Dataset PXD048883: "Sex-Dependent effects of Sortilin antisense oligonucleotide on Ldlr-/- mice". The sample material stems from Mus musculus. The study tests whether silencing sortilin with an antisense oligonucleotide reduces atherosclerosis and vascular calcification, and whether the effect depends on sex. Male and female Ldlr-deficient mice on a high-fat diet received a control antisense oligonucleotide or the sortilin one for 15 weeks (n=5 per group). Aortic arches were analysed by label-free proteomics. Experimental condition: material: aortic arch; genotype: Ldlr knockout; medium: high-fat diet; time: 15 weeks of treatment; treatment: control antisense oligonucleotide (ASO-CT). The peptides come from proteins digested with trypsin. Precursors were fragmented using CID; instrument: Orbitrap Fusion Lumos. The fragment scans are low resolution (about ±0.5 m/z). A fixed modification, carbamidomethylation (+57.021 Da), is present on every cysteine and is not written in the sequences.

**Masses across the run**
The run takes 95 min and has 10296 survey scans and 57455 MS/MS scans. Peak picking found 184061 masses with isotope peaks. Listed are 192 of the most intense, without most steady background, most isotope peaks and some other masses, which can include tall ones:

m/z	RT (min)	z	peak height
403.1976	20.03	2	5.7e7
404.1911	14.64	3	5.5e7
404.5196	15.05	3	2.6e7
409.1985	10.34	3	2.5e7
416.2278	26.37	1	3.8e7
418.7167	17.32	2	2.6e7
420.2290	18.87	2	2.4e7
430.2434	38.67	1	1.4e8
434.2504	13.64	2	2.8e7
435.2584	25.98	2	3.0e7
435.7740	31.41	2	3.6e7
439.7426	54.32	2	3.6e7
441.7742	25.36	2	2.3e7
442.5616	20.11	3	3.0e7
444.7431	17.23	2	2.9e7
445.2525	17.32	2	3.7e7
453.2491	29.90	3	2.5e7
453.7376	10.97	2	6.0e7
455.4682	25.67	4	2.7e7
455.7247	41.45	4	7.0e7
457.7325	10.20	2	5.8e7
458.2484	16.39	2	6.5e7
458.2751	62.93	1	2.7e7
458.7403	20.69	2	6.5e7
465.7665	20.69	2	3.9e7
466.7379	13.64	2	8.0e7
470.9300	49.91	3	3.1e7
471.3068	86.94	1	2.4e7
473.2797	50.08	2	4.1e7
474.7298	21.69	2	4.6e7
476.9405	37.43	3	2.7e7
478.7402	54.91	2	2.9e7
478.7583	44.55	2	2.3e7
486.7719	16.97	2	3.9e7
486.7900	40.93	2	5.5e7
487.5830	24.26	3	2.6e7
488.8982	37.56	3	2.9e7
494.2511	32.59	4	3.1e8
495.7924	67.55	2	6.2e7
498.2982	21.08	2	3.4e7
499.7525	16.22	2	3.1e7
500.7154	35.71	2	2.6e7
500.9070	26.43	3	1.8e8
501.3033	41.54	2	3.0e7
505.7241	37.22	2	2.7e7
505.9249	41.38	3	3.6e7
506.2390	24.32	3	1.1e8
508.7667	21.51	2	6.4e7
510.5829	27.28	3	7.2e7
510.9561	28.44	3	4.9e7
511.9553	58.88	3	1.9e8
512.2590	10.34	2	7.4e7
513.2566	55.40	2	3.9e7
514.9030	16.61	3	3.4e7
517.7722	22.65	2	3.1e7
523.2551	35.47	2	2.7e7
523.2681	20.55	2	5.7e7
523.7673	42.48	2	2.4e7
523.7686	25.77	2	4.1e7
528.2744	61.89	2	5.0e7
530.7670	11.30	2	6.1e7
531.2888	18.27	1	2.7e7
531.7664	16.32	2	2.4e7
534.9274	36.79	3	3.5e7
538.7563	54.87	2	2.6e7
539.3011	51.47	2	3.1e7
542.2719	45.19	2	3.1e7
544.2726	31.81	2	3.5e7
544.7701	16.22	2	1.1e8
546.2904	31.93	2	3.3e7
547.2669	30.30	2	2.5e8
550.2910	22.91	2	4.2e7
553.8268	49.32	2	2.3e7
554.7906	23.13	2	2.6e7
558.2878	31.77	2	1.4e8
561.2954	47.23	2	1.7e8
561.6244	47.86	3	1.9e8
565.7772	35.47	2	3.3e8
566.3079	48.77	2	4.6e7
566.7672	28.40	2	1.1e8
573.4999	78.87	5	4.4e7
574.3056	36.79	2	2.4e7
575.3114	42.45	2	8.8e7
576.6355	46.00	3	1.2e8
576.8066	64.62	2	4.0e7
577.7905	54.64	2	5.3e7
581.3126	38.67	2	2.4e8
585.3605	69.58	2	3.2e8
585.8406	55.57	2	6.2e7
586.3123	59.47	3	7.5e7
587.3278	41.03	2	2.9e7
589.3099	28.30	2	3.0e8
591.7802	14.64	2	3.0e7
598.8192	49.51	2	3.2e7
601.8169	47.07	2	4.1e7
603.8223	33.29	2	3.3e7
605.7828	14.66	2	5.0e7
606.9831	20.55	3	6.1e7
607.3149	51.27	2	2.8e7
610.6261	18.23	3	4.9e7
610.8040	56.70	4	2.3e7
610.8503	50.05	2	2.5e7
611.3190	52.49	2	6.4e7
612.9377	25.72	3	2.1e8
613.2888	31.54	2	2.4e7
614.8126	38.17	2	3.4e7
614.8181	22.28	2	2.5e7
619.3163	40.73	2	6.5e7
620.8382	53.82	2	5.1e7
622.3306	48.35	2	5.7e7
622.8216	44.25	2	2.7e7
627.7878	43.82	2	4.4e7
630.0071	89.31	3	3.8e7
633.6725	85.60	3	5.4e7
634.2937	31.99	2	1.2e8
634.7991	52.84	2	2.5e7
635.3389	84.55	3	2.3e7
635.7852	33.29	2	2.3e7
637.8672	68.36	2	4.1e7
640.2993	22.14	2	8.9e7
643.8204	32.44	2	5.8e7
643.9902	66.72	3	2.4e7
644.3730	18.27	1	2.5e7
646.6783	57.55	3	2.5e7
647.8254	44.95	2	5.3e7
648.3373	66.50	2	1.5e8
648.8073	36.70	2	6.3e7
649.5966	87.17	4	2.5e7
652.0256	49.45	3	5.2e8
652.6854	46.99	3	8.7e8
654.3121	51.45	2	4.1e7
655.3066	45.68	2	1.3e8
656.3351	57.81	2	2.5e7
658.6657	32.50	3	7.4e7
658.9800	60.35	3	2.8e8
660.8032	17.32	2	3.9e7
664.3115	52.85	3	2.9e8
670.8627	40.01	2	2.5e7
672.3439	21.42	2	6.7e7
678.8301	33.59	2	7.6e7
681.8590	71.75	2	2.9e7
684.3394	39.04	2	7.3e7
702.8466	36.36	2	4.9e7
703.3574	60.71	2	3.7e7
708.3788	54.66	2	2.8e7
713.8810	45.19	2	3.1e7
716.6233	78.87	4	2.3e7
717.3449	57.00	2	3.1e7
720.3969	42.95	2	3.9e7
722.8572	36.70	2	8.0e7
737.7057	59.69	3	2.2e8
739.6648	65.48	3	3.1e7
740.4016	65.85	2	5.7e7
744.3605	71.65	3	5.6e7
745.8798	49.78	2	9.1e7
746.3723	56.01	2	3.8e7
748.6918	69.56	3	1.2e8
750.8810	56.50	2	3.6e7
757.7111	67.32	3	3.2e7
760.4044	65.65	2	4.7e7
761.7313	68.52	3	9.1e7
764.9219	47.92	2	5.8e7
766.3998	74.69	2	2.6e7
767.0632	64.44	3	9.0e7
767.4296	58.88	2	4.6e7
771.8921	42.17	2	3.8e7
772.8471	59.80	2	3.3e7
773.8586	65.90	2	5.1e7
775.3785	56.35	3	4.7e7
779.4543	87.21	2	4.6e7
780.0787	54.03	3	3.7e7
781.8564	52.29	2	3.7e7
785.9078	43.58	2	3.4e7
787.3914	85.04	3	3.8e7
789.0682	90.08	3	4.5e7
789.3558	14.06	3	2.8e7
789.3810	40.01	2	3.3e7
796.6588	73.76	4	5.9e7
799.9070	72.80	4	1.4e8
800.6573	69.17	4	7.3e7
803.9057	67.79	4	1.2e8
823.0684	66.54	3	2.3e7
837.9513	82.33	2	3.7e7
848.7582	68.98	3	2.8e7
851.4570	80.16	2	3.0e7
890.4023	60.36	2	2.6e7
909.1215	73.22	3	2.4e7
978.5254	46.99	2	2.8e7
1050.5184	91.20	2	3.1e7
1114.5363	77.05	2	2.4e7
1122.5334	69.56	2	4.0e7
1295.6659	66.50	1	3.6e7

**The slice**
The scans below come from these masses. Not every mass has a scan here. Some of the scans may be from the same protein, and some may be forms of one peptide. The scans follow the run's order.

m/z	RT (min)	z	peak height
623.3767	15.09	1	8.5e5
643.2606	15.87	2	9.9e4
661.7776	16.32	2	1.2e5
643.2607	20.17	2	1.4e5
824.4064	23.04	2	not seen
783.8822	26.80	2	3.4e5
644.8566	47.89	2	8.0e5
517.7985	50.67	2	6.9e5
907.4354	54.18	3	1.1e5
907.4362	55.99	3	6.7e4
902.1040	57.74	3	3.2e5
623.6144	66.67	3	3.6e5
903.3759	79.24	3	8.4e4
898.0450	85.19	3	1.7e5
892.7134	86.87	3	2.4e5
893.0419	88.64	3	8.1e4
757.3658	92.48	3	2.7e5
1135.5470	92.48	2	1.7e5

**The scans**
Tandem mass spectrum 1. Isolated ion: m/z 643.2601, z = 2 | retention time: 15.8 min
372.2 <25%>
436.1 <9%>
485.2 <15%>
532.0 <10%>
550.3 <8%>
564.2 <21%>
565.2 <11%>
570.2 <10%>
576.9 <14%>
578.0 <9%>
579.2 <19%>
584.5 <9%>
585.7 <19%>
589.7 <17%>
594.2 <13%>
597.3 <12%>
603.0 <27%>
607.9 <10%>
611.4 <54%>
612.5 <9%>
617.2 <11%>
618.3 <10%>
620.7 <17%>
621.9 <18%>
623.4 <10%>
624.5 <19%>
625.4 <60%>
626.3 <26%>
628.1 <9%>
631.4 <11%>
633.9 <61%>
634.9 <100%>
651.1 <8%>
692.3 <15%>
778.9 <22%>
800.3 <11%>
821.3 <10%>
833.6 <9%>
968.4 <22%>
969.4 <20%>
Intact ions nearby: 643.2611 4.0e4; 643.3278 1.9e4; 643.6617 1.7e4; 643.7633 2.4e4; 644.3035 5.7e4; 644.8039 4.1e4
Peptide call: WMM(+15.99)EQQM(+15.99)NR
Reliability: confident
Alternative assignments: none in contention
Source protein: Dimethylaniline monooxygenase [N-oxide-forming] 2 (Fmo2, Q8K2I3)
Matched peaks:
372.2 <25%> unknown
436.1 <9%> y3+
485.2 <15%> unknown
532.0 <10%> unknown
550.3 <8%> y8++
564.2 <21%> y4+
565.2 <11%> unknown
570.2 <10%> unknown
576.9 <14%> unknown
578.0 <9%> unknown
579.2 <19%> unknown
584.5 <9%> unknown
585.7 <19%> unknown
589.7 <17%> unknown
594.2 <13%> b4+
597.3 <12%> unknown
603.0 <27%> unknown
607.9 <10%> unknown
611.4 <54%> unknown
612.5 <9%> unknown
617.2 <11%> unknown
618.3 <10%> unknown
620.7 <17%> unknown
621.9 <18%> unknown
623.4 <10%> unknown
624.5 <19%> unknown
625.4 <60%> unknown
626.3 <26%> unknown
628.1 <9%> unknown
631.4 <11%> unknown
633.9 <61%> prec-H2O++
634.9 <100%> unknown
651.1 <8%> unknown
692.3 <15%> y5+
778.9 <22%> unknown
800.3 <11%> unknown
821.3 <10%> y6+
833.6 <9%> unknown
968.4 <22%> y7+
969.4 <20%> unknown

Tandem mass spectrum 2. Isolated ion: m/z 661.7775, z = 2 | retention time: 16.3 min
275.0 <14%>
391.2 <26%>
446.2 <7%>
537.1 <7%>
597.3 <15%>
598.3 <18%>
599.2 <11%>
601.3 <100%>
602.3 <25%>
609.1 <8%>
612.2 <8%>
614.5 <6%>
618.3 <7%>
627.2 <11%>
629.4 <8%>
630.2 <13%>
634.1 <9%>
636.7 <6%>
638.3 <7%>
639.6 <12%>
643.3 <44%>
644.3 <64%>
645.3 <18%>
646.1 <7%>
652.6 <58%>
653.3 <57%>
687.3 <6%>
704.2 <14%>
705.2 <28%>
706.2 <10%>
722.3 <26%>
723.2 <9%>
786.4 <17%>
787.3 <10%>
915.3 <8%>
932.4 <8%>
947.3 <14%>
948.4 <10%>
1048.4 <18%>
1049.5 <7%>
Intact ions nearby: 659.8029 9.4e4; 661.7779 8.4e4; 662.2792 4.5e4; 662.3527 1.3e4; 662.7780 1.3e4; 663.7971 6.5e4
Peptide call: CNTCGQ(+0.98)PITDR
Reliability: probable
Alternative assignments: CN(+0.98)TCGQPITDR, unlikely
Localization is not certain.
Source protein: Zyxin (Zyx, Q62523)
Matched peaks under the best match:
275.0 <14%> b2+
391.2 <26%> y3+
446.2 <7%> unknown
537.1 <7%> unknown
597.3 <15%> unknown
598.3 <18%> unknown
599.2 <11%> unknown
601.3 <100%> y5+
602.3 <25%> y5+ 13C
609.1 <8%> unknown
612.2 <8%> unknown
614.5 <6%> unknown
618.3 <7%> unknown
627.2 <11%> unknown
629.4 <8%> unknown
630.2 <13%> unknown
634.1 <9%> unknown
636.7 <6%> unknown
638.3 <7%> unknown
639.6 <12%> unknown
643.3 <44%> unknown
644.3 <64%> unknown
645.3 <18%> unknown
646.1 <7%> unknown
652.6 <58%> prec-H2O++
653.3 <57%> unknown
687.3 <6%> unknown
704.2 <14%> b6-H2O+
705.2 <28%> b6-NH3+
706.2 <10%> b6-NH3+ 13C
722.3 <26%> b6+
723.2 <9%> b6+ 13C
786.4 <17%> unknown
787.3 <10%> y7+
915.3 <8%> b8-NH3+
932.4 <8%> b8+
947.3 <14%> y8+
948.4 <10%> y8+ 13C
1048.4 <18%> y9+
1049.5 <7%> y9+ 13C

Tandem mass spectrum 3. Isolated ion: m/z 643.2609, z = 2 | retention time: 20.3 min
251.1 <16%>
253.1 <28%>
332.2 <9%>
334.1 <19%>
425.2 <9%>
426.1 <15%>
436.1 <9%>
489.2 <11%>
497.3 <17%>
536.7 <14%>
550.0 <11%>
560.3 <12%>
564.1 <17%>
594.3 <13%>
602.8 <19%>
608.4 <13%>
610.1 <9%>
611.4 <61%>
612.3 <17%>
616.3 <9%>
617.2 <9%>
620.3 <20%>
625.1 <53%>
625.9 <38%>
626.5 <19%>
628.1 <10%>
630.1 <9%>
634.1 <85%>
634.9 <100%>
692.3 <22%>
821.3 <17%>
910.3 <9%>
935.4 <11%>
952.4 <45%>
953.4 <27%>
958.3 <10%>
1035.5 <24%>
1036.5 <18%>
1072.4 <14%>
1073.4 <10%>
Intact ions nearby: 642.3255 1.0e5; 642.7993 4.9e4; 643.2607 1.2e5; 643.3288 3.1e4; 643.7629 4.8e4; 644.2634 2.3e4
The same precursor as scan 1, but 5 min later. A modification may sit on another residue here, which would move the fragments between the two sites. Shared peaks include that scan's b4+, y3+, y5+ and y6+.
Peptide call: WM(+15.99)MEQQM(+15.99)NR
Reliability: confident
Alternative assignments: none in contention
Source protein: Dimethylaniline monooxygenase [N-oxide-forming] 2 (Fmo2, Q8K2I3)
Matched peaks:
251.1 <16%> unknown
253.1 <28%> unknown
332.2 <9%> unknown
334.1 <19%> b2+
425.2 <9%> unknown
426.1 <15%> unknown
436.1 <9%> y3+
489.2 <11%> unknown
497.3 <17%> unknown
536.7 <14%> unknown
550.0 <11%> unknown
560.3 <12%> unknown
564.1 <17%> unknown
594.3 <13%> b4+
602.8 <19%> unknown
608.4 <13%> unknown
610.1 <9%> unknown
611.4 <61%> unknown
612.3 <17%> unknown
616.3 <9%> unknown
617.2 <9%> unknown
620.3 <20%> unknown
625.1 <53%> unknown
625.9 <38%> unknown
626.5 <19%> unknown
628.1 <10%> unknown
630.1 <9%> unknown
634.1 <85%> prec-H2O++
634.9 <100%> unknown
692.3 <22%> y5+
821.3 <17%> y6+
910.3 <9%> unknown
935.4 <11%> y7-NH3+
952.4 <45%> y7+
953.4 <27%> y7+ 13C
958.3 <10%> unknown
1035.5 <24%> unknown
1036.5 <18%> unknown
1072.4 <14%> unknown
1073.4 <10%> unknown

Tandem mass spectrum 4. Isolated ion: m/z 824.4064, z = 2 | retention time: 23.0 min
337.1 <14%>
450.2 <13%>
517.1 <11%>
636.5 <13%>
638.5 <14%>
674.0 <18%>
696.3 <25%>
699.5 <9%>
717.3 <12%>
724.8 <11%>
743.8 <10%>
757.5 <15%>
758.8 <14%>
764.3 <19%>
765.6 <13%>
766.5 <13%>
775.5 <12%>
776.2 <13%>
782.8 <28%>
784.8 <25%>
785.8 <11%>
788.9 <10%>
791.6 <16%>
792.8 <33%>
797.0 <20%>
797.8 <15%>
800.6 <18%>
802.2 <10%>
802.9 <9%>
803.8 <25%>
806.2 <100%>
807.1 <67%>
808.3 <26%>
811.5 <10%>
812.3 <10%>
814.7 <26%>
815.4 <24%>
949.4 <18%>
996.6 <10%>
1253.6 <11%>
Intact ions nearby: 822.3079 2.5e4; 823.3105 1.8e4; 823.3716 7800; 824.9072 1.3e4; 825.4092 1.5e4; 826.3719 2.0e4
Peptide call: AQLEEQGQQLQM(+15.99)TK
Reliability: probable
Alternative assignments: none in contention
Source protein: FYVE and coiled-coil domain-containing protein 1 (Fyco1, Q8VDC1)
Matched peaks:
337.1 <14%> unknown
450.2 <13%> unknown
517.1 <11%> unknown
636.5 <13%> y5+
638.5 <14%> unknown
674.0 <18%> unknown
696.3 <25%> unknown
699.5 <9%> b6+
717.3 <12%> unknown
724.8 <11%> y12++
743.8 <10%> unknown
757.5 <15%> unknown
758.8 <14%> unknown
764.3 <19%> y6+
765.6 <13%> unknown
766.5 <13%> unknown
775.5 <12%> unknown
776.2 <13%> unknown
782.8 <28%> unknown
784.8 <25%> unknown
785.8 <11%> unknown
788.9 <10%> y13++
791.6 <16%> unknown
792.8 <33%> unknown
797.0 <20%> unknown
797.8 <15%> unknown
800.6 <18%> unknown
802.2 <10%> unknown
802.9 <9%> unknown
803.8 <25%> unknown
806.2 <100%> unknown
807.1 <67%> unknown
808.3 <26%> unknown
811.5 <10%> unknown
812.3 <10%> unknown
814.7 <26%> unknown
815.4 <24%> unknown
949.4 <18%> y8+
996.6 <10%> unknown
1253.6 <11%> b11+

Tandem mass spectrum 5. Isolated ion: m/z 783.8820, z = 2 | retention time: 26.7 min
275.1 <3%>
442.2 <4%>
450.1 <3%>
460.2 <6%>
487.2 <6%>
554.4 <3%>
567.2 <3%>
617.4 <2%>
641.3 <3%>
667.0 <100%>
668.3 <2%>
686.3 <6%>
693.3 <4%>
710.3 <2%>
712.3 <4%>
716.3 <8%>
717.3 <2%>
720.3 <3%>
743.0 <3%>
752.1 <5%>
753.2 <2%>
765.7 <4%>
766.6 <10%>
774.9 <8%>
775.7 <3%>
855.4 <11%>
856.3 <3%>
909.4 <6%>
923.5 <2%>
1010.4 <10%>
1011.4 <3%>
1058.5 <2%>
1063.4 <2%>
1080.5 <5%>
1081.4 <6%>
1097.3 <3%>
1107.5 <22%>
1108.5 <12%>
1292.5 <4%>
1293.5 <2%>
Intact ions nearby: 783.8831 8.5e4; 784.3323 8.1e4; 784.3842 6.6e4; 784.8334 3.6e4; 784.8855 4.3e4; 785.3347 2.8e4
Peptide call: FSPGAPSGPGPQPN(+0.98)QK
Reliability: probable
Alternative assignments: none in contention
Source protein: Zyxin (Zyx, Q62523)
Matched peaks:
275.1 <3%> y2+
442.2 <4%> b5-H2O+
450.1 <3%> unknown
460.2 <6%> b5+
487.2 <6%> y4+
554.4 <3%> y11++
567.2 <3%> unknown
617.4 <2%> unknown
641.3 <3%> unknown
667.0 <100%> y14++
668.3 <2%> unknown
686.3 <6%> unknown
693.3 <4%> unknown
710.3 <2%> unknown
712.3 <4%> y6+
716.3 <8%> unknown
717.3 <2%> unknown
720.3 <3%> unknown
743.0 <3%> unknown
752.1 <5%> unknown
753.2 <2%> unknown
765.7 <4%> unknown
766.6 <10%> unknown
774.9 <8%> prec-H2O++
775.7 <3%> unknown
855.4 <11%> b10+
856.3 <3%> b10+ 13C
909.4 <6%> unknown
923.5 <2%> unknown
1010.4 <10%> y10+
1011.4 <3%> y10+ 13C
1058.5 <2%> unknown
1063.4 <2%> b12-NH3+
1080.5 <5%> b12+
1081.4 <6%> unknown
1097.3 <3%> unknown
1107.5 <22%> y11+
1108.5 <12%> y11+ 13C
1292.5 <4%> b14+
1293.5 <2%> b14+ 13C

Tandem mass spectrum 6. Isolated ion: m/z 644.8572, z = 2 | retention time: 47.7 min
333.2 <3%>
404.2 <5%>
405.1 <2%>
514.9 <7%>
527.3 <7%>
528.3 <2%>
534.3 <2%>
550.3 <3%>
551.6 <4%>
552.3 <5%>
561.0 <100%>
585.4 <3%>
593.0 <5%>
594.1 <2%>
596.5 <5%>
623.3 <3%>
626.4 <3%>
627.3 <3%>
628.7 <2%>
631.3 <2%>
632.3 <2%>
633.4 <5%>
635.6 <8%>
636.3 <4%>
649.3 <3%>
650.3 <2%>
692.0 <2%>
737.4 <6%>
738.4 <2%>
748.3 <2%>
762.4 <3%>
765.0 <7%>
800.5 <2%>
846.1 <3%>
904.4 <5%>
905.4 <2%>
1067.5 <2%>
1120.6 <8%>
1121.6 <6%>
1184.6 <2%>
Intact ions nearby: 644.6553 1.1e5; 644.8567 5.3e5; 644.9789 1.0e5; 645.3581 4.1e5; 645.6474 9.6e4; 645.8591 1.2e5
Peptide call: PAPGGTAPLPPWK
Reliability: confident
Alternative assignments: none in contention
Source protein: Zyxin (Zyx, Q62523)
Matched peaks:
333.2 <3%> y2+
404.2 <5%> unknown
405.1 <2%> unknown
514.9 <7%> unknown
527.3 <7%> y4+
528.3 <2%> y4+ 13C
534.3 <2%> b7-H2O+
550.3 <3%> unknown
551.6 <4%> unknown
552.3 <5%> b7+
561.0 <100%> y11++
585.4 <3%> unknown
593.0 <5%> unknown
594.1 <2%> unknown
596.5 <5%> unknown
623.3 <3%> y5-NH3+
626.4 <3%> unknown
627.3 <3%> unknown
628.7 <2%> unknown
631.3 <2%> b8-H2O+
632.3 <2%> unknown
633.4 <5%> unknown
635.6 <8%> prec-H2O++
636.3 <4%> unknown
649.3 <3%> b8+
650.3 <2%> unknown
692.0 <2%> unknown
737.4 <6%> y6+
738.4 <2%> y6+ 13C
748.3 <2%> unknown
762.4 <3%> b9+
765.0 <7%> unknown
800.5 <2%> unknown
846.1 <3%> unknown
904.4 <5%> unknown
905.4 <2%> unknown
1067.5 <2%> unknown
1120.6 <8%> y11+
1121.6 <6%> y11+ 13C
1184.6 <2%> unknown

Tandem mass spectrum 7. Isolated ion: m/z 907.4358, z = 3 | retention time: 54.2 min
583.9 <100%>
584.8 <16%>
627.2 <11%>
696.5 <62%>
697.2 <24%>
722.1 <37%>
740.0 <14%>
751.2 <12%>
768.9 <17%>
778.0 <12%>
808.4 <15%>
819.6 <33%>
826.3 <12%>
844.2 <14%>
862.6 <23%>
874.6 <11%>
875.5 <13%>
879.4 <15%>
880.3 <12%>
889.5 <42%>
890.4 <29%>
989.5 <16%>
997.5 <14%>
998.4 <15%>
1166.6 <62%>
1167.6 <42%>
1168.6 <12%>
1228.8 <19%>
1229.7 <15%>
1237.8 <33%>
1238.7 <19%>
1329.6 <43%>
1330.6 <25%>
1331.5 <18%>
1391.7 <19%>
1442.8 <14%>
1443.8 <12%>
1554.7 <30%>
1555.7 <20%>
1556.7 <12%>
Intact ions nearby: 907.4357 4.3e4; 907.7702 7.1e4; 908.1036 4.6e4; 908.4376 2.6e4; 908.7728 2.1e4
Peptide call: M(+15.99)VPPDAPSSVSTGSPQPPSFTYAQQK
Reliability: possible
Alternative assignments: none in contention
Source protein: Zyxin (Zyx, Q62523), if the peptide is right
Matched peaks:
583.9 <100%> y10++
584.8 <16%> unknown
627.2 <11%> b6+
696.5 <62%> y12++
697.2 <24%> unknown
722.1 <37%> unknown
740.0 <14%> y13++
751.2 <12%> unknown
768.9 <17%> unknown
778.0 <12%> b16++
808.4 <15%> unknown
819.6 <33%> unknown
826.3 <12%> b17++
844.2 <14%> unknown
862.6 <23%> y16++
874.6 <11%> unknown
875.5 <13%> unknown
879.4 <15%> unknown
880.3 <12%> unknown
889.5 <42%> unknown
890.4 <29%> unknown
989.5 <16%> unknown
997.5 <14%> b10+
998.4 <15%> unknown
1166.6 <62%> y10+
1167.6 <42%> y10+ 13C
1168.6 <12%> unknown
1228.8 <19%> y24-H2O++
1229.7 <15%> unknown
1237.8 <33%> y24++
1238.7 <19%> unknown
1329.6 <43%> b14+
1330.6 <25%> b14+ 13C
1331.5 <18%> unknown
1391.7 <19%> y12+
1442.8 <14%> unknown
1443.8 <12%> unknown
1554.7 <30%> b16+
1555.7 <20%> b16+ 13C
1556.7 <12%> unknown

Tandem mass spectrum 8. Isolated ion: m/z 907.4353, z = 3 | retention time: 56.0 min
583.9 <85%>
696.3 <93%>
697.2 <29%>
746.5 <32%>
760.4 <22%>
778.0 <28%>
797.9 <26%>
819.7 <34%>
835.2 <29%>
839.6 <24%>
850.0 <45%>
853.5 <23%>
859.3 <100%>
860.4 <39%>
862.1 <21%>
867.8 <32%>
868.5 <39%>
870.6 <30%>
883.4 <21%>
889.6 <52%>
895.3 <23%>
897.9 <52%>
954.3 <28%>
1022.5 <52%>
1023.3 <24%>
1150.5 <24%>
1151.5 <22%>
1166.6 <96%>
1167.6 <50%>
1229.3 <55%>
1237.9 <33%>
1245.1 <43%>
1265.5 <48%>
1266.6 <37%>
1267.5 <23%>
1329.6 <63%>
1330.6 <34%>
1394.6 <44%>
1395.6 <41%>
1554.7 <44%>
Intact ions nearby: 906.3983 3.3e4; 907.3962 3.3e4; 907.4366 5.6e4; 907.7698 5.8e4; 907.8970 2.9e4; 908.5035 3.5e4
Peptide call: M(+15.99)VPPDAPSSVSTGSPQPPSFTYAQQK
Reliability: possible
Alternative assignments: none in contention
Source protein: Zyxin (Zyx, Q62523), if the peptide is right
Matched peaks:
583.9 <85%> y10++
696.3 <93%> y12++ or a7+
697.2 <29%> unknown
746.5 <32%> unknown
760.4 <22%> unknown
778.0 <28%> b16++
797.9 <26%> unknown
819.7 <34%> unknown
835.2 <29%> unknown
839.6 <24%> unknown
850.0 <45%> unknown
853.5 <23%> y16-H2O++
859.3 <100%> unknown
860.4 <39%> unknown
862.1 <21%> unknown
867.8 <32%> unknown
868.5 <39%> unknown
870.6 <30%> unknown
883.4 <21%> unknown
889.6 <52%> unknown
895.3 <23%> unknown
897.9 <52%> unknown
954.3 <28%> y8-H2O+
1022.5 <52%> unknown
1023.3 <24%> unknown
1150.5 <24%> b23-H2O++
1151.5 <22%> unknown
1166.6 <96%> y10+
1167.6 <50%> y10+ 13C
1229.3 <55%> unknown
1237.9 <33%> y24++
1245.1 <43%> unknown
1265.5 <48%> unknown
1266.6 <37%> unknown
1267.5 <23%> unknown
1329.6 <63%> b14+
1330.6 <34%> b14+ 13C
1394.6 <44%> unknown
1395.6 <41%> unknown
1554.7 <44%> b16+

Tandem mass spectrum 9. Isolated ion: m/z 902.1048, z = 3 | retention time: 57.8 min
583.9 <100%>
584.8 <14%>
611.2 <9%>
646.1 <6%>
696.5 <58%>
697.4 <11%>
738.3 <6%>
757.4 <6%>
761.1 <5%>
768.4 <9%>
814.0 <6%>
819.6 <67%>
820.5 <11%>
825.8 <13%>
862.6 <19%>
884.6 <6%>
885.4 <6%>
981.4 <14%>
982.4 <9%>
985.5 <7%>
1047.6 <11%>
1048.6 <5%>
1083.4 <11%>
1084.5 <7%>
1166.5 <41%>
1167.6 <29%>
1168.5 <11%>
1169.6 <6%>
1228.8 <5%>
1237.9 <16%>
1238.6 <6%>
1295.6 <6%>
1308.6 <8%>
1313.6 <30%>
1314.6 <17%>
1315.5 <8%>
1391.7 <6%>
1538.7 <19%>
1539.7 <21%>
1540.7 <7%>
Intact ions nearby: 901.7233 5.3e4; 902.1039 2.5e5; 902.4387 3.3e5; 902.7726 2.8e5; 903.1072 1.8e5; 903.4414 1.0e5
Peptide call: MVPPDAPSSVSTGSPQPPSFTYAQQK
Reliability: probable
Alternative assignments: none in contention
Source protein: Zyxin (Zyx, Q62523)
Matched peaks:
583.9 <100%> y10++
584.8 <14%> unknown
611.2 <9%> b6+
646.1 <6%> unknown
696.5 <58%> y12++
697.4 <11%> unknown
738.3 <6%> y6+
757.4 <6%> unknown
761.1 <5%> b16-H2O++
768.4 <9%> y14++
814.0 <6%> unknown
819.6 <67%> unknown
820.5 <11%> unknown
825.8 <13%> unknown
862.6 <19%> y16++
884.6 <6%> unknown
885.4 <6%> y7+
981.4 <14%> b10+
982.4 <9%> b10+ 13C
985.5 <7%> unknown
1047.6 <11%> y20++
1048.6 <5%> unknown
1083.4 <11%> y21++
1084.5 <7%> unknown
1166.5 <41%> y10+
1167.6 <29%> y10+ 13C
1168.5 <11%> unknown
1169.6 <6%> b12+
1228.8 <5%> y24-H2O++
1237.9 <16%> y24++
1238.6 <6%> unknown
1295.6 <6%> b14-H2O+
1308.6 <8%> unknown
1313.6 <30%> b14+
1314.6 <17%> b14+ 13C
1315.5 <8%> unknown
1391.7 <6%> y12+
1538.7 <19%> b16+
1539.7 <21%> b16+ 13C
1540.7 <7%> unknown

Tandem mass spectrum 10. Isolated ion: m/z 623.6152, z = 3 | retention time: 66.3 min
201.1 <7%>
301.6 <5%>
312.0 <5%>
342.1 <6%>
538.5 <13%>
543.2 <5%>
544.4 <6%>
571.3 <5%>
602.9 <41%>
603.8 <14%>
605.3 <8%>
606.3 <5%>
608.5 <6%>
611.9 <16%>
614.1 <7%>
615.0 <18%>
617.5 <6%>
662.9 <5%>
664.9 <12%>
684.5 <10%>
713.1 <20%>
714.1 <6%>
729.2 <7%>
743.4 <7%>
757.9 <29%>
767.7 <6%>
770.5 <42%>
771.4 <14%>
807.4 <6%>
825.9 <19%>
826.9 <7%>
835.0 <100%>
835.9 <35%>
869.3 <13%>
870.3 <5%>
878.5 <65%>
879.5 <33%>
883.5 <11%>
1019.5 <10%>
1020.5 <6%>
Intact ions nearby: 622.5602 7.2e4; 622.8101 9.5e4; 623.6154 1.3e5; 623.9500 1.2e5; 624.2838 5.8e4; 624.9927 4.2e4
Peptide call: ISEDGYPWDM(+15.99)VFHTR
Reliability: probable
Alternative assignments: none in contention
Source protein: Dimethylaniline monooxygenase [N-oxide-forming] 2 (Fmo2, Q8K2I3)
Matched peaks:
201.1 <7%> b2+
301.6 <5%> unknown
312.0 <5%> b3-H2O+
342.1 <6%> unknown
538.5 <13%> unknown
543.2 <5%> y4-NH3+
544.4 <6%> unknown
571.3 <5%> unknown
602.9 <41%> y9++
603.8 <14%> unknown
605.3 <8%> unknown
606.3 <5%> unknown
608.5 <6%> unknown
611.9 <16%> unknown
614.1 <7%> unknown
615.0 <18%> unknown
617.5 <6%> unknown
662.9 <5%> unknown
664.9 <12%> unknown
684.5 <10%> y10++
713.1 <20%> y11++
714.1 <6%> unknown
729.2 <7%> unknown
743.4 <7%> unknown
757.9 <29%> unknown
767.7 <6%> unknown
770.5 <42%> y12++
771.4 <14%> unknown
807.4 <6%> unknown
825.9 <19%> y13-H2O++
826.9 <7%> unknown
835.0 <100%> y13++
835.9 <35%> unknown
869.3 <13%> y14-H2O++
870.3 <5%> unknown
878.5 <65%> y14++
879.5 <33%> unknown
883.5 <11%> unknown
1019.5 <10%> unknown
1020.5 <6%> unknown

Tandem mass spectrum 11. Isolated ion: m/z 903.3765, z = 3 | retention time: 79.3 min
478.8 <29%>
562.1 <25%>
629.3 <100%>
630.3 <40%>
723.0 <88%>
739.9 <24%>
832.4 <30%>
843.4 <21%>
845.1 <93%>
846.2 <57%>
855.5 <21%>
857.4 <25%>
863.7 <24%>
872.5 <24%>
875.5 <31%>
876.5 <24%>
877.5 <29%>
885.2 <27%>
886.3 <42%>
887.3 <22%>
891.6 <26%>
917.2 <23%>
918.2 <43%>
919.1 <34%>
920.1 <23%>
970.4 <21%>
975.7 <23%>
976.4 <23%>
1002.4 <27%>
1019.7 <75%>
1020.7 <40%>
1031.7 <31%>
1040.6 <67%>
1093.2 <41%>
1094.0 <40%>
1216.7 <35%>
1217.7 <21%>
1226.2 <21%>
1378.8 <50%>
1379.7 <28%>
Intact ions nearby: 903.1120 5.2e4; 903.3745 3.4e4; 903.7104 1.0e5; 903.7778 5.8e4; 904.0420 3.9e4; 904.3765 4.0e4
Peptide call: EM(+15.99)SCFSDFPM(+15.99)PEDFPNFLHNSK
Reliability: probable
Alternative assignments: none in contention
Source protein: Dimethylaniline monooxygenase [N-oxide-forming] 2 (Fmo2, Q8K2I3)
Matched peaks:
478.8 <29%> y8++
562.1 <25%> unknown
629.3 <100%> unknown
630.3 <40%> unknown
723.0 <88%> y12++
739.9 <24%> unknown
832.4 <30%> unknown
843.4 <21%> unknown
845.1 <93%> y14++
846.2 <57%> unknown
855.5 <21%> unknown
857.4 <25%> unknown
863.7 <24%> unknown
872.5 <24%> unknown
875.5 <31%> unknown
876.5 <24%> unknown
877.5 <29%> unknown
885.2 <27%> unknown
886.3 <42%> unknown
887.3 <22%> unknown
891.6 <26%> unknown
917.2 <23%> unknown
918.2 <43%> y15++
919.1 <34%> unknown
920.1 <23%> unknown
970.4 <21%> unknown
975.7 <23%> unknown
976.4 <23%> y16++
1002.4 <27%> b8-H2O+
1019.7 <75%> y17++
1020.7 <40%> unknown
1031.7 <31%> unknown
1040.6 <67%> unknown
1093.2 <41%> y18++
1094.0 <40%> unknown
1216.7 <35%> y20++
1217.7 <21%> unknown
1226.2 <21%> unknown
1378.8 <50%> unknown
1379.7 <28%> unknown

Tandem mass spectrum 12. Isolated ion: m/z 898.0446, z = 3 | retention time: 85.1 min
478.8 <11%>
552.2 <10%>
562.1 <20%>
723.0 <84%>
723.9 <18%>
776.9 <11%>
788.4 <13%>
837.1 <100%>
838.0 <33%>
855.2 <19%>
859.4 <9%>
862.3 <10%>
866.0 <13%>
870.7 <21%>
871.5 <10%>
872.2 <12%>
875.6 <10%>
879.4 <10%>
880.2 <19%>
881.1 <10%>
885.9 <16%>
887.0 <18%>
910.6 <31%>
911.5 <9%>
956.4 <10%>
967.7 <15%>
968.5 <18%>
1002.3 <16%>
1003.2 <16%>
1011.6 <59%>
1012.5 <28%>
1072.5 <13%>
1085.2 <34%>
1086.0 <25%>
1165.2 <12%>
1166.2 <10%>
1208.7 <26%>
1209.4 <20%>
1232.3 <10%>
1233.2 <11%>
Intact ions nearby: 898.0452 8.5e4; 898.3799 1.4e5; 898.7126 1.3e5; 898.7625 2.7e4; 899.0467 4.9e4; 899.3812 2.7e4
Against scan 11, this peptide measures about 16.00 Da lighter. The peaks in common include scan 11's y8++ and y12++. Shifted by that mass, divided by the ion's charge: that scan's y14++ to 837.1, y15++ to 910.6, y17++ to 1011.6, y18++ to 1085.2, y20++ to 1208.7.
Peptide call: EM(+15.99)SCFSDFPMPEDFPNFLHNSK
Reliability: confident
Alternative assignments: none in contention
Source protein: Dimethylaniline monooxygenase [N-oxide-forming] 2 (Fmo2, Q8K2I3)
Matched peaks:
478.8 <11%> y8++
552.2 <10%> unknown
562.1 <20%> unknown
723.0 <84%> y12++
723.9 <18%> unknown
776.9 <11%> unknown
788.4 <13%> y13++
837.1 <100%> y14++
838.0 <33%> unknown
855.2 <19%> b7-H2O+ or y21+++
859.4 <9%> y7+
862.3 <10%> unknown
866.0 <13%> unknown
870.7 <21%> unknown
871.5 <10%> unknown
872.2 <12%> unknown
875.6 <10%> unknown
879.4 <10%> unknown
880.2 <19%> unknown
881.1 <10%> unknown
885.9 <16%> unknown
887.0 <18%> unknown
910.6 <31%> y15++
911.5 <9%> unknown
956.4 <10%> y8+
967.7 <15%> unknown
968.5 <18%> unknown
1002.3 <16%> unknown
1003.2 <16%> unknown
1011.6 <59%> y17++
1012.5 <28%> unknown
1072.5 <13%> unknown
1085.2 <34%> y18++
1086.0 <25%> unknown
1165.2 <12%> y19++
1166.2 <10%> unknown
1208.7 <26%> y20++
1209.4 <20%> unknown
1232.3 <10%> unknown
1233.2 <11%> unknown

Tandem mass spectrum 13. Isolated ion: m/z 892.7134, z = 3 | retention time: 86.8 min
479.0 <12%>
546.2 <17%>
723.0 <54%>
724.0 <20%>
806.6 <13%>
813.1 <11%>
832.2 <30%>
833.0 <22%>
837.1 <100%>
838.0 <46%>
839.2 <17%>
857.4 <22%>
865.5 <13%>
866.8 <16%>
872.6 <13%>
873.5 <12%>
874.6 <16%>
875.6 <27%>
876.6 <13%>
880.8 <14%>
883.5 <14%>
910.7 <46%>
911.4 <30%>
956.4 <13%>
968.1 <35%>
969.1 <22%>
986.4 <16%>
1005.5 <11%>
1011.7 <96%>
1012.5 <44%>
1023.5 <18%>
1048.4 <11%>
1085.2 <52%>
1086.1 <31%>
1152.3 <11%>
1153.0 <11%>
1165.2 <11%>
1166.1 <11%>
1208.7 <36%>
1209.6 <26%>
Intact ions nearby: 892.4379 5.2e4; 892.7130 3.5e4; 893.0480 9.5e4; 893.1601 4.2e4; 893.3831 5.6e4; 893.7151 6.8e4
Against scan 12, this peptide measures about 15.99 Da lighter. Shared peaks include that scan's y8+, y8++, y12++, y14++, y15++, y17++, y18++ and y20++.
Peptide call: EMSCFSDFPMPEDFPNFLHNSK
Reliability: probable
Alternative assignments: none in contention
Source protein: Dimethylaniline monooxygenase [N-oxide-forming] 2 (Fmo2, Q8K2I3)
Matched peaks:
479.0 <12%> y8++
546.2 <17%> unknown
723.0 <54%> y12++
724.0 <20%> unknown
806.6 <13%> unknown
813.1 <11%> unknown
832.2 <30%> unknown
833.0 <22%> unknown
837.1 <100%> y14++
838.0 <46%> unknown
839.2 <17%> b7-H2O+
857.4 <22%> b7+
865.5 <13%> unknown
866.8 <16%> unknown
872.6 <13%> unknown
873.5 <12%> unknown
874.6 <16%> unknown
875.6 <27%> unknown
876.6 <13%> unknown
880.8 <14%> unknown
883.5 <14%> unknown
910.7 <46%> y15++
911.4 <30%> unknown
956.4 <13%> y8+
968.1 <35%> y16++
969.1 <22%> unknown
986.4 <16%> b8-H2O+
1005.5 <11%> unknown
1011.7 <96%> y17++
1012.5 <44%> unknown
1023.5 <18%> unknown
1048.4 <11%> unknown
1085.2 <52%> y18++
1086.1 <31%> unknown
1152.3 <11%> unknown
1153.0 <11%> unknown
1165.2 <11%> y19++ or b19++
1166.1 <11%> unknown
1208.7 <36%> y20++
1209.6 <26%> unknown

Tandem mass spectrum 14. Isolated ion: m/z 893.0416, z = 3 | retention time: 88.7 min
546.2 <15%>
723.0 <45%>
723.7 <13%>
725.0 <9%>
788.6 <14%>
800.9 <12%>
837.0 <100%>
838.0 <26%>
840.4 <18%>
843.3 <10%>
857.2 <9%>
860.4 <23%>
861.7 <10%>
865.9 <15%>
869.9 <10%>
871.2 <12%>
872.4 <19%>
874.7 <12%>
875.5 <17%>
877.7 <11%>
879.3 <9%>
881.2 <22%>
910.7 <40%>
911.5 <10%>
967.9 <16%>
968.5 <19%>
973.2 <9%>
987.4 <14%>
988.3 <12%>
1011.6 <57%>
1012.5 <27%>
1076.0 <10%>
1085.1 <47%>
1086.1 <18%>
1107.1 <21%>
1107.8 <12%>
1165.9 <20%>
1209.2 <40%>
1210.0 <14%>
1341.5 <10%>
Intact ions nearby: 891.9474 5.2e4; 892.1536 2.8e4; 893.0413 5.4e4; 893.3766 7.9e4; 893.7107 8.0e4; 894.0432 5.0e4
Peptide call: EMSCFSDFPMPEDFPNFLHN(+0.98)SK
Reliability: unlikely
Alternative assignments: EMSCFSDFPMPEDFPN(+0.98)FLHNSK, unlikely
Localization is not certain.
Source protein: Dimethylaniline monooxygenase [N-oxide-forming] 2 (Fmo2, Q8K2I3), if the peptide is right
Matched peaks under the best match:
546.2 <15%> unknown
723.0 <45%> y12++
723.7 <13%> unknown
725.0 <9%> unknown
788.6 <14%> unknown
800.9 <12%> unknown
837.0 <100%> y14++
838.0 <26%> unknown
840.4 <18%> unknown
843.3 <10%> unknown
857.2 <9%> b7+
860.4 <23%> y7+
861.7 <10%> unknown
865.9 <15%> unknown
869.9 <10%> unknown
871.2 <12%> unknown
872.4 <19%> unknown
874.7 <12%> unknown
875.5 <17%> unknown
877.7 <11%> unknown
879.3 <9%> unknown
881.2 <22%> unknown
910.7 <40%> y15++
911.5 <10%> unknown
967.9 <16%> unknown
968.5 <19%> y16++
973.2 <9%> unknown
987.4 <14%> unknown
988.3 <12%> unknown
1011.6 <57%> y17++
1012.5 <27%> unknown
1076.0 <10%> unknown
1085.1 <47%> y18++
1086.1 <18%> unknown
1107.1 <21%> unknown
1107.8 <12%> unknown
1165.9 <20%> y19++
1209.2 <40%> y20++
1210.0 <14%> unknown
1341.5 <10%> unknown

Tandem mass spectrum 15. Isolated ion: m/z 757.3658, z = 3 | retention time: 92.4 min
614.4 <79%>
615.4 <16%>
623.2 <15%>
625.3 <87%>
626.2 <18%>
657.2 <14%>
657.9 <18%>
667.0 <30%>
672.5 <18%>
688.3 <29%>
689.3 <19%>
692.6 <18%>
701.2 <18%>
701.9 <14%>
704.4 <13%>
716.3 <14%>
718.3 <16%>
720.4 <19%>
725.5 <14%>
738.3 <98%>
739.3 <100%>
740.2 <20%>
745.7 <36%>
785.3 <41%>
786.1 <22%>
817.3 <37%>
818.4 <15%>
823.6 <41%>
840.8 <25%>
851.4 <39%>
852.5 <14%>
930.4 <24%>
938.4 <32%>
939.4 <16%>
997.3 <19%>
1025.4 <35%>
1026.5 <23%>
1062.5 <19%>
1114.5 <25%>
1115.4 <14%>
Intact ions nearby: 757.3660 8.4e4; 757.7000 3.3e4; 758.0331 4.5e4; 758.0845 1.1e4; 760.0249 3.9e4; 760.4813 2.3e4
Peptide call: VCSIDLEIDSLSSLLDDM(+15.99)TK
Reliability: probable
Alternative assignments: none in contention
Source protein: Zyxin (Zyx, Q62523)
Matched peaks:
614.4 <79%> b11-H2O++
615.4 <16%> unknown
623.2 <15%> b11++
625.3 <87%> y5+
626.2 <18%> y5+ 13C
657.2 <14%> unknown
657.9 <18%> b12-H2O++
667.0 <30%> b12++
672.5 <18%> unknown
688.3 <29%> b6+
689.3 <19%> unknown
692.6 <18%> unknown
701.2 <18%> unknown
701.9 <14%> unknown
704.4 <13%> unknown
716.3 <14%> unknown
718.3 <16%> unknown
720.4 <19%> unknown
725.5 <14%> unknown
738.3 <98%> y6+
739.3 <100%> unknown
740.2 <20%> unknown
745.7 <36%> unknown
785.3 <41%> unknown
786.1 <22%> unknown
817.3 <37%> b7+
818.4 <15%> b7+ 13C
823.6 <41%> b15++
840.8 <25%> unknown
851.4 <39%> y7+
852.5 <14%> y7+ 13C
930.4 <24%> b8+
938.4 <32%> y8+
939.4 <16%> y8+ 13C
997.3 <19%> unknown
1025.4 <35%> y9+
1026.5 <23%> y9+ 13C
1062.5 <19%> b19++
1114.5 <25%> b10-H2O+
1115.4 <14%> b10-H2O+ 13C

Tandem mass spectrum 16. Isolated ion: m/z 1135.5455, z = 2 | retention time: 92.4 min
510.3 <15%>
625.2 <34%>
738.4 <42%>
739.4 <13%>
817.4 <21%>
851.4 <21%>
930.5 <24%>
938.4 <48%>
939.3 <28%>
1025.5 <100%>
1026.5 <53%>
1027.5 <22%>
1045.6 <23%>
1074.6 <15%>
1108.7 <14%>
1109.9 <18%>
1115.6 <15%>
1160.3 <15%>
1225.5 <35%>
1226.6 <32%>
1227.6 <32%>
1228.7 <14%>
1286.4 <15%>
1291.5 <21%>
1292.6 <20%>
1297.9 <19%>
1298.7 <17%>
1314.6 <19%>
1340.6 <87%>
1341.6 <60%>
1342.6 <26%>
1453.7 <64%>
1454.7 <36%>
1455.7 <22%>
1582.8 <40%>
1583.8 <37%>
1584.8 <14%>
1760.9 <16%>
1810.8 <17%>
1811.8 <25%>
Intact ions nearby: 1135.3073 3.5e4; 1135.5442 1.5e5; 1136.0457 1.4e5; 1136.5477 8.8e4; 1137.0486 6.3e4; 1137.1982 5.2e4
Same neutral mass as scan 15, at another charge and at about the same time. Recurring here: that scan's b7+, b8+, y5+, y6+, y7+, y8+ and y9+.
Peptide call: VCSIDLEIDSLSSLLDDM(+15.99)TK
Reliability: confident
Alternative assignments: none in contention
Source protein: Zyxin (Zyx, Q62523)
Matched peaks:
510.3 <15%> y4+
625.2 <34%> y5+
738.4 <42%> y6+
739.4 <13%> y6+ 13C
817.4 <21%> b7+
851.4 <21%> y7+
930.5 <24%> b8+
938.4 <48%> y8+
939.3 <28%> y8+ 13C
1025.5 <100%> y9+
1026.5 <53%> y9+ 13C
1027.5 <22%> unknown
1045.6 <23%> b9+
1074.6 <15%> unknown
1108.7 <14%> unknown
1109.9 <18%> unknown
1115.6 <15%> unknown
1160.3 <15%> unknown
1225.5 <35%> y11+
1226.6 <32%> y11+ 13C
1227.6 <32%> unknown
1228.7 <14%> unknown
1286.4 <15%> unknown
1291.5 <21%> unknown
1292.6 <20%> unknown
1297.9 <19%> unknown
1298.7 <17%> unknown
1314.6 <19%> b12-H2O+
1340.6 <87%> y12+
1341.6 <60%> y12+ 13C
1342.6 <26%> unknown
1453.7 <64%> y13+
1454.7 <36%> y13+ 13C
1455.7 <22%> unknown
1582.8 <40%> y14+
1583.8 <37%> y14+ 13C
1584.8 <14%> unknown
1760.9 <16%> b16+
1810.8 <17%> y16+
1811.8 <25%> unknown

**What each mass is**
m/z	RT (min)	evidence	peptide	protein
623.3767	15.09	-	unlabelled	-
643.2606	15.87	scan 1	WMM(+15.99)EQQM(+15.99)NR	Fmo2
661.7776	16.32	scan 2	CNTCGQ(+0.98)PITDR (site uncertain)	Zyx
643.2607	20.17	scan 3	WM(+15.99)MEQQM(+15.99)NR	Fmo2
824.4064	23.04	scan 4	AQLEEQGQQLQM(+15.99)TK	Fyco1
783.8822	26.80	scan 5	FSPGAPSGPGPQPN(+0.98)QK	Zyx
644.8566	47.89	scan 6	PAPGGTAPLPPWK	Zyx
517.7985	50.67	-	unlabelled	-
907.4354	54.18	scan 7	M(+15.99)VPPDAPSSVSTGSPQPPSFTYAQQK (uncertain)	Zyx, if the peptide is right
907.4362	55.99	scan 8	M(+15.99)VPPDAPSSVSTGSPQPPSFTYAQQK (uncertain)	Zyx, if the peptide is right
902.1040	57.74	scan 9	MVPPDAPSSVSTGSPQPPSFTYAQQK	Zyx
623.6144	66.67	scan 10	ISEDGYPWDM(+15.99)VFHTR	Fmo2
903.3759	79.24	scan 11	EM(+15.99)SCFSDFPM(+15.99)PEDFPNFLHNSK	Fmo2
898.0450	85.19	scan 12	EM(+15.99)SCFSDFPMPEDFPNFLHNSK	Fmo2
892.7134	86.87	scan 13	EMSCFSDFPMPEDFPNFLHNSK	Fmo2
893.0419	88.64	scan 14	EMSCFSDFPMPEDFPNFLHN(+0.98)SK (only a guess)	Fmo2, if the peptide is right
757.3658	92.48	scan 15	VCSIDLEIDSLSSLLDDM(+15.99)TK	Zyx
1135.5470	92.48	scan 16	VCSIDLEIDSLSSLLDDM(+15.99)TK	Zyx

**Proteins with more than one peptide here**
- Scans 1, 3, 10, 11, 12 and 13: 3 peptides of Dimethylaniline monooxygenase [N-oxide-forming] 2 (Fmo2, Q8K2I3). These scans cover residues 65-86, 224-238 and 254-262 of its 535 residues. Scan 14 may belong here too.
- Scans 2, 5, 6, 9, 15 and 16: 5 peptides of Zyxin (Zyx, Q62523). These scans cover residues 142-161, 190-202, 271-312 and 436-446 of its 564 residues. Scans 7 and 8 may belong here too.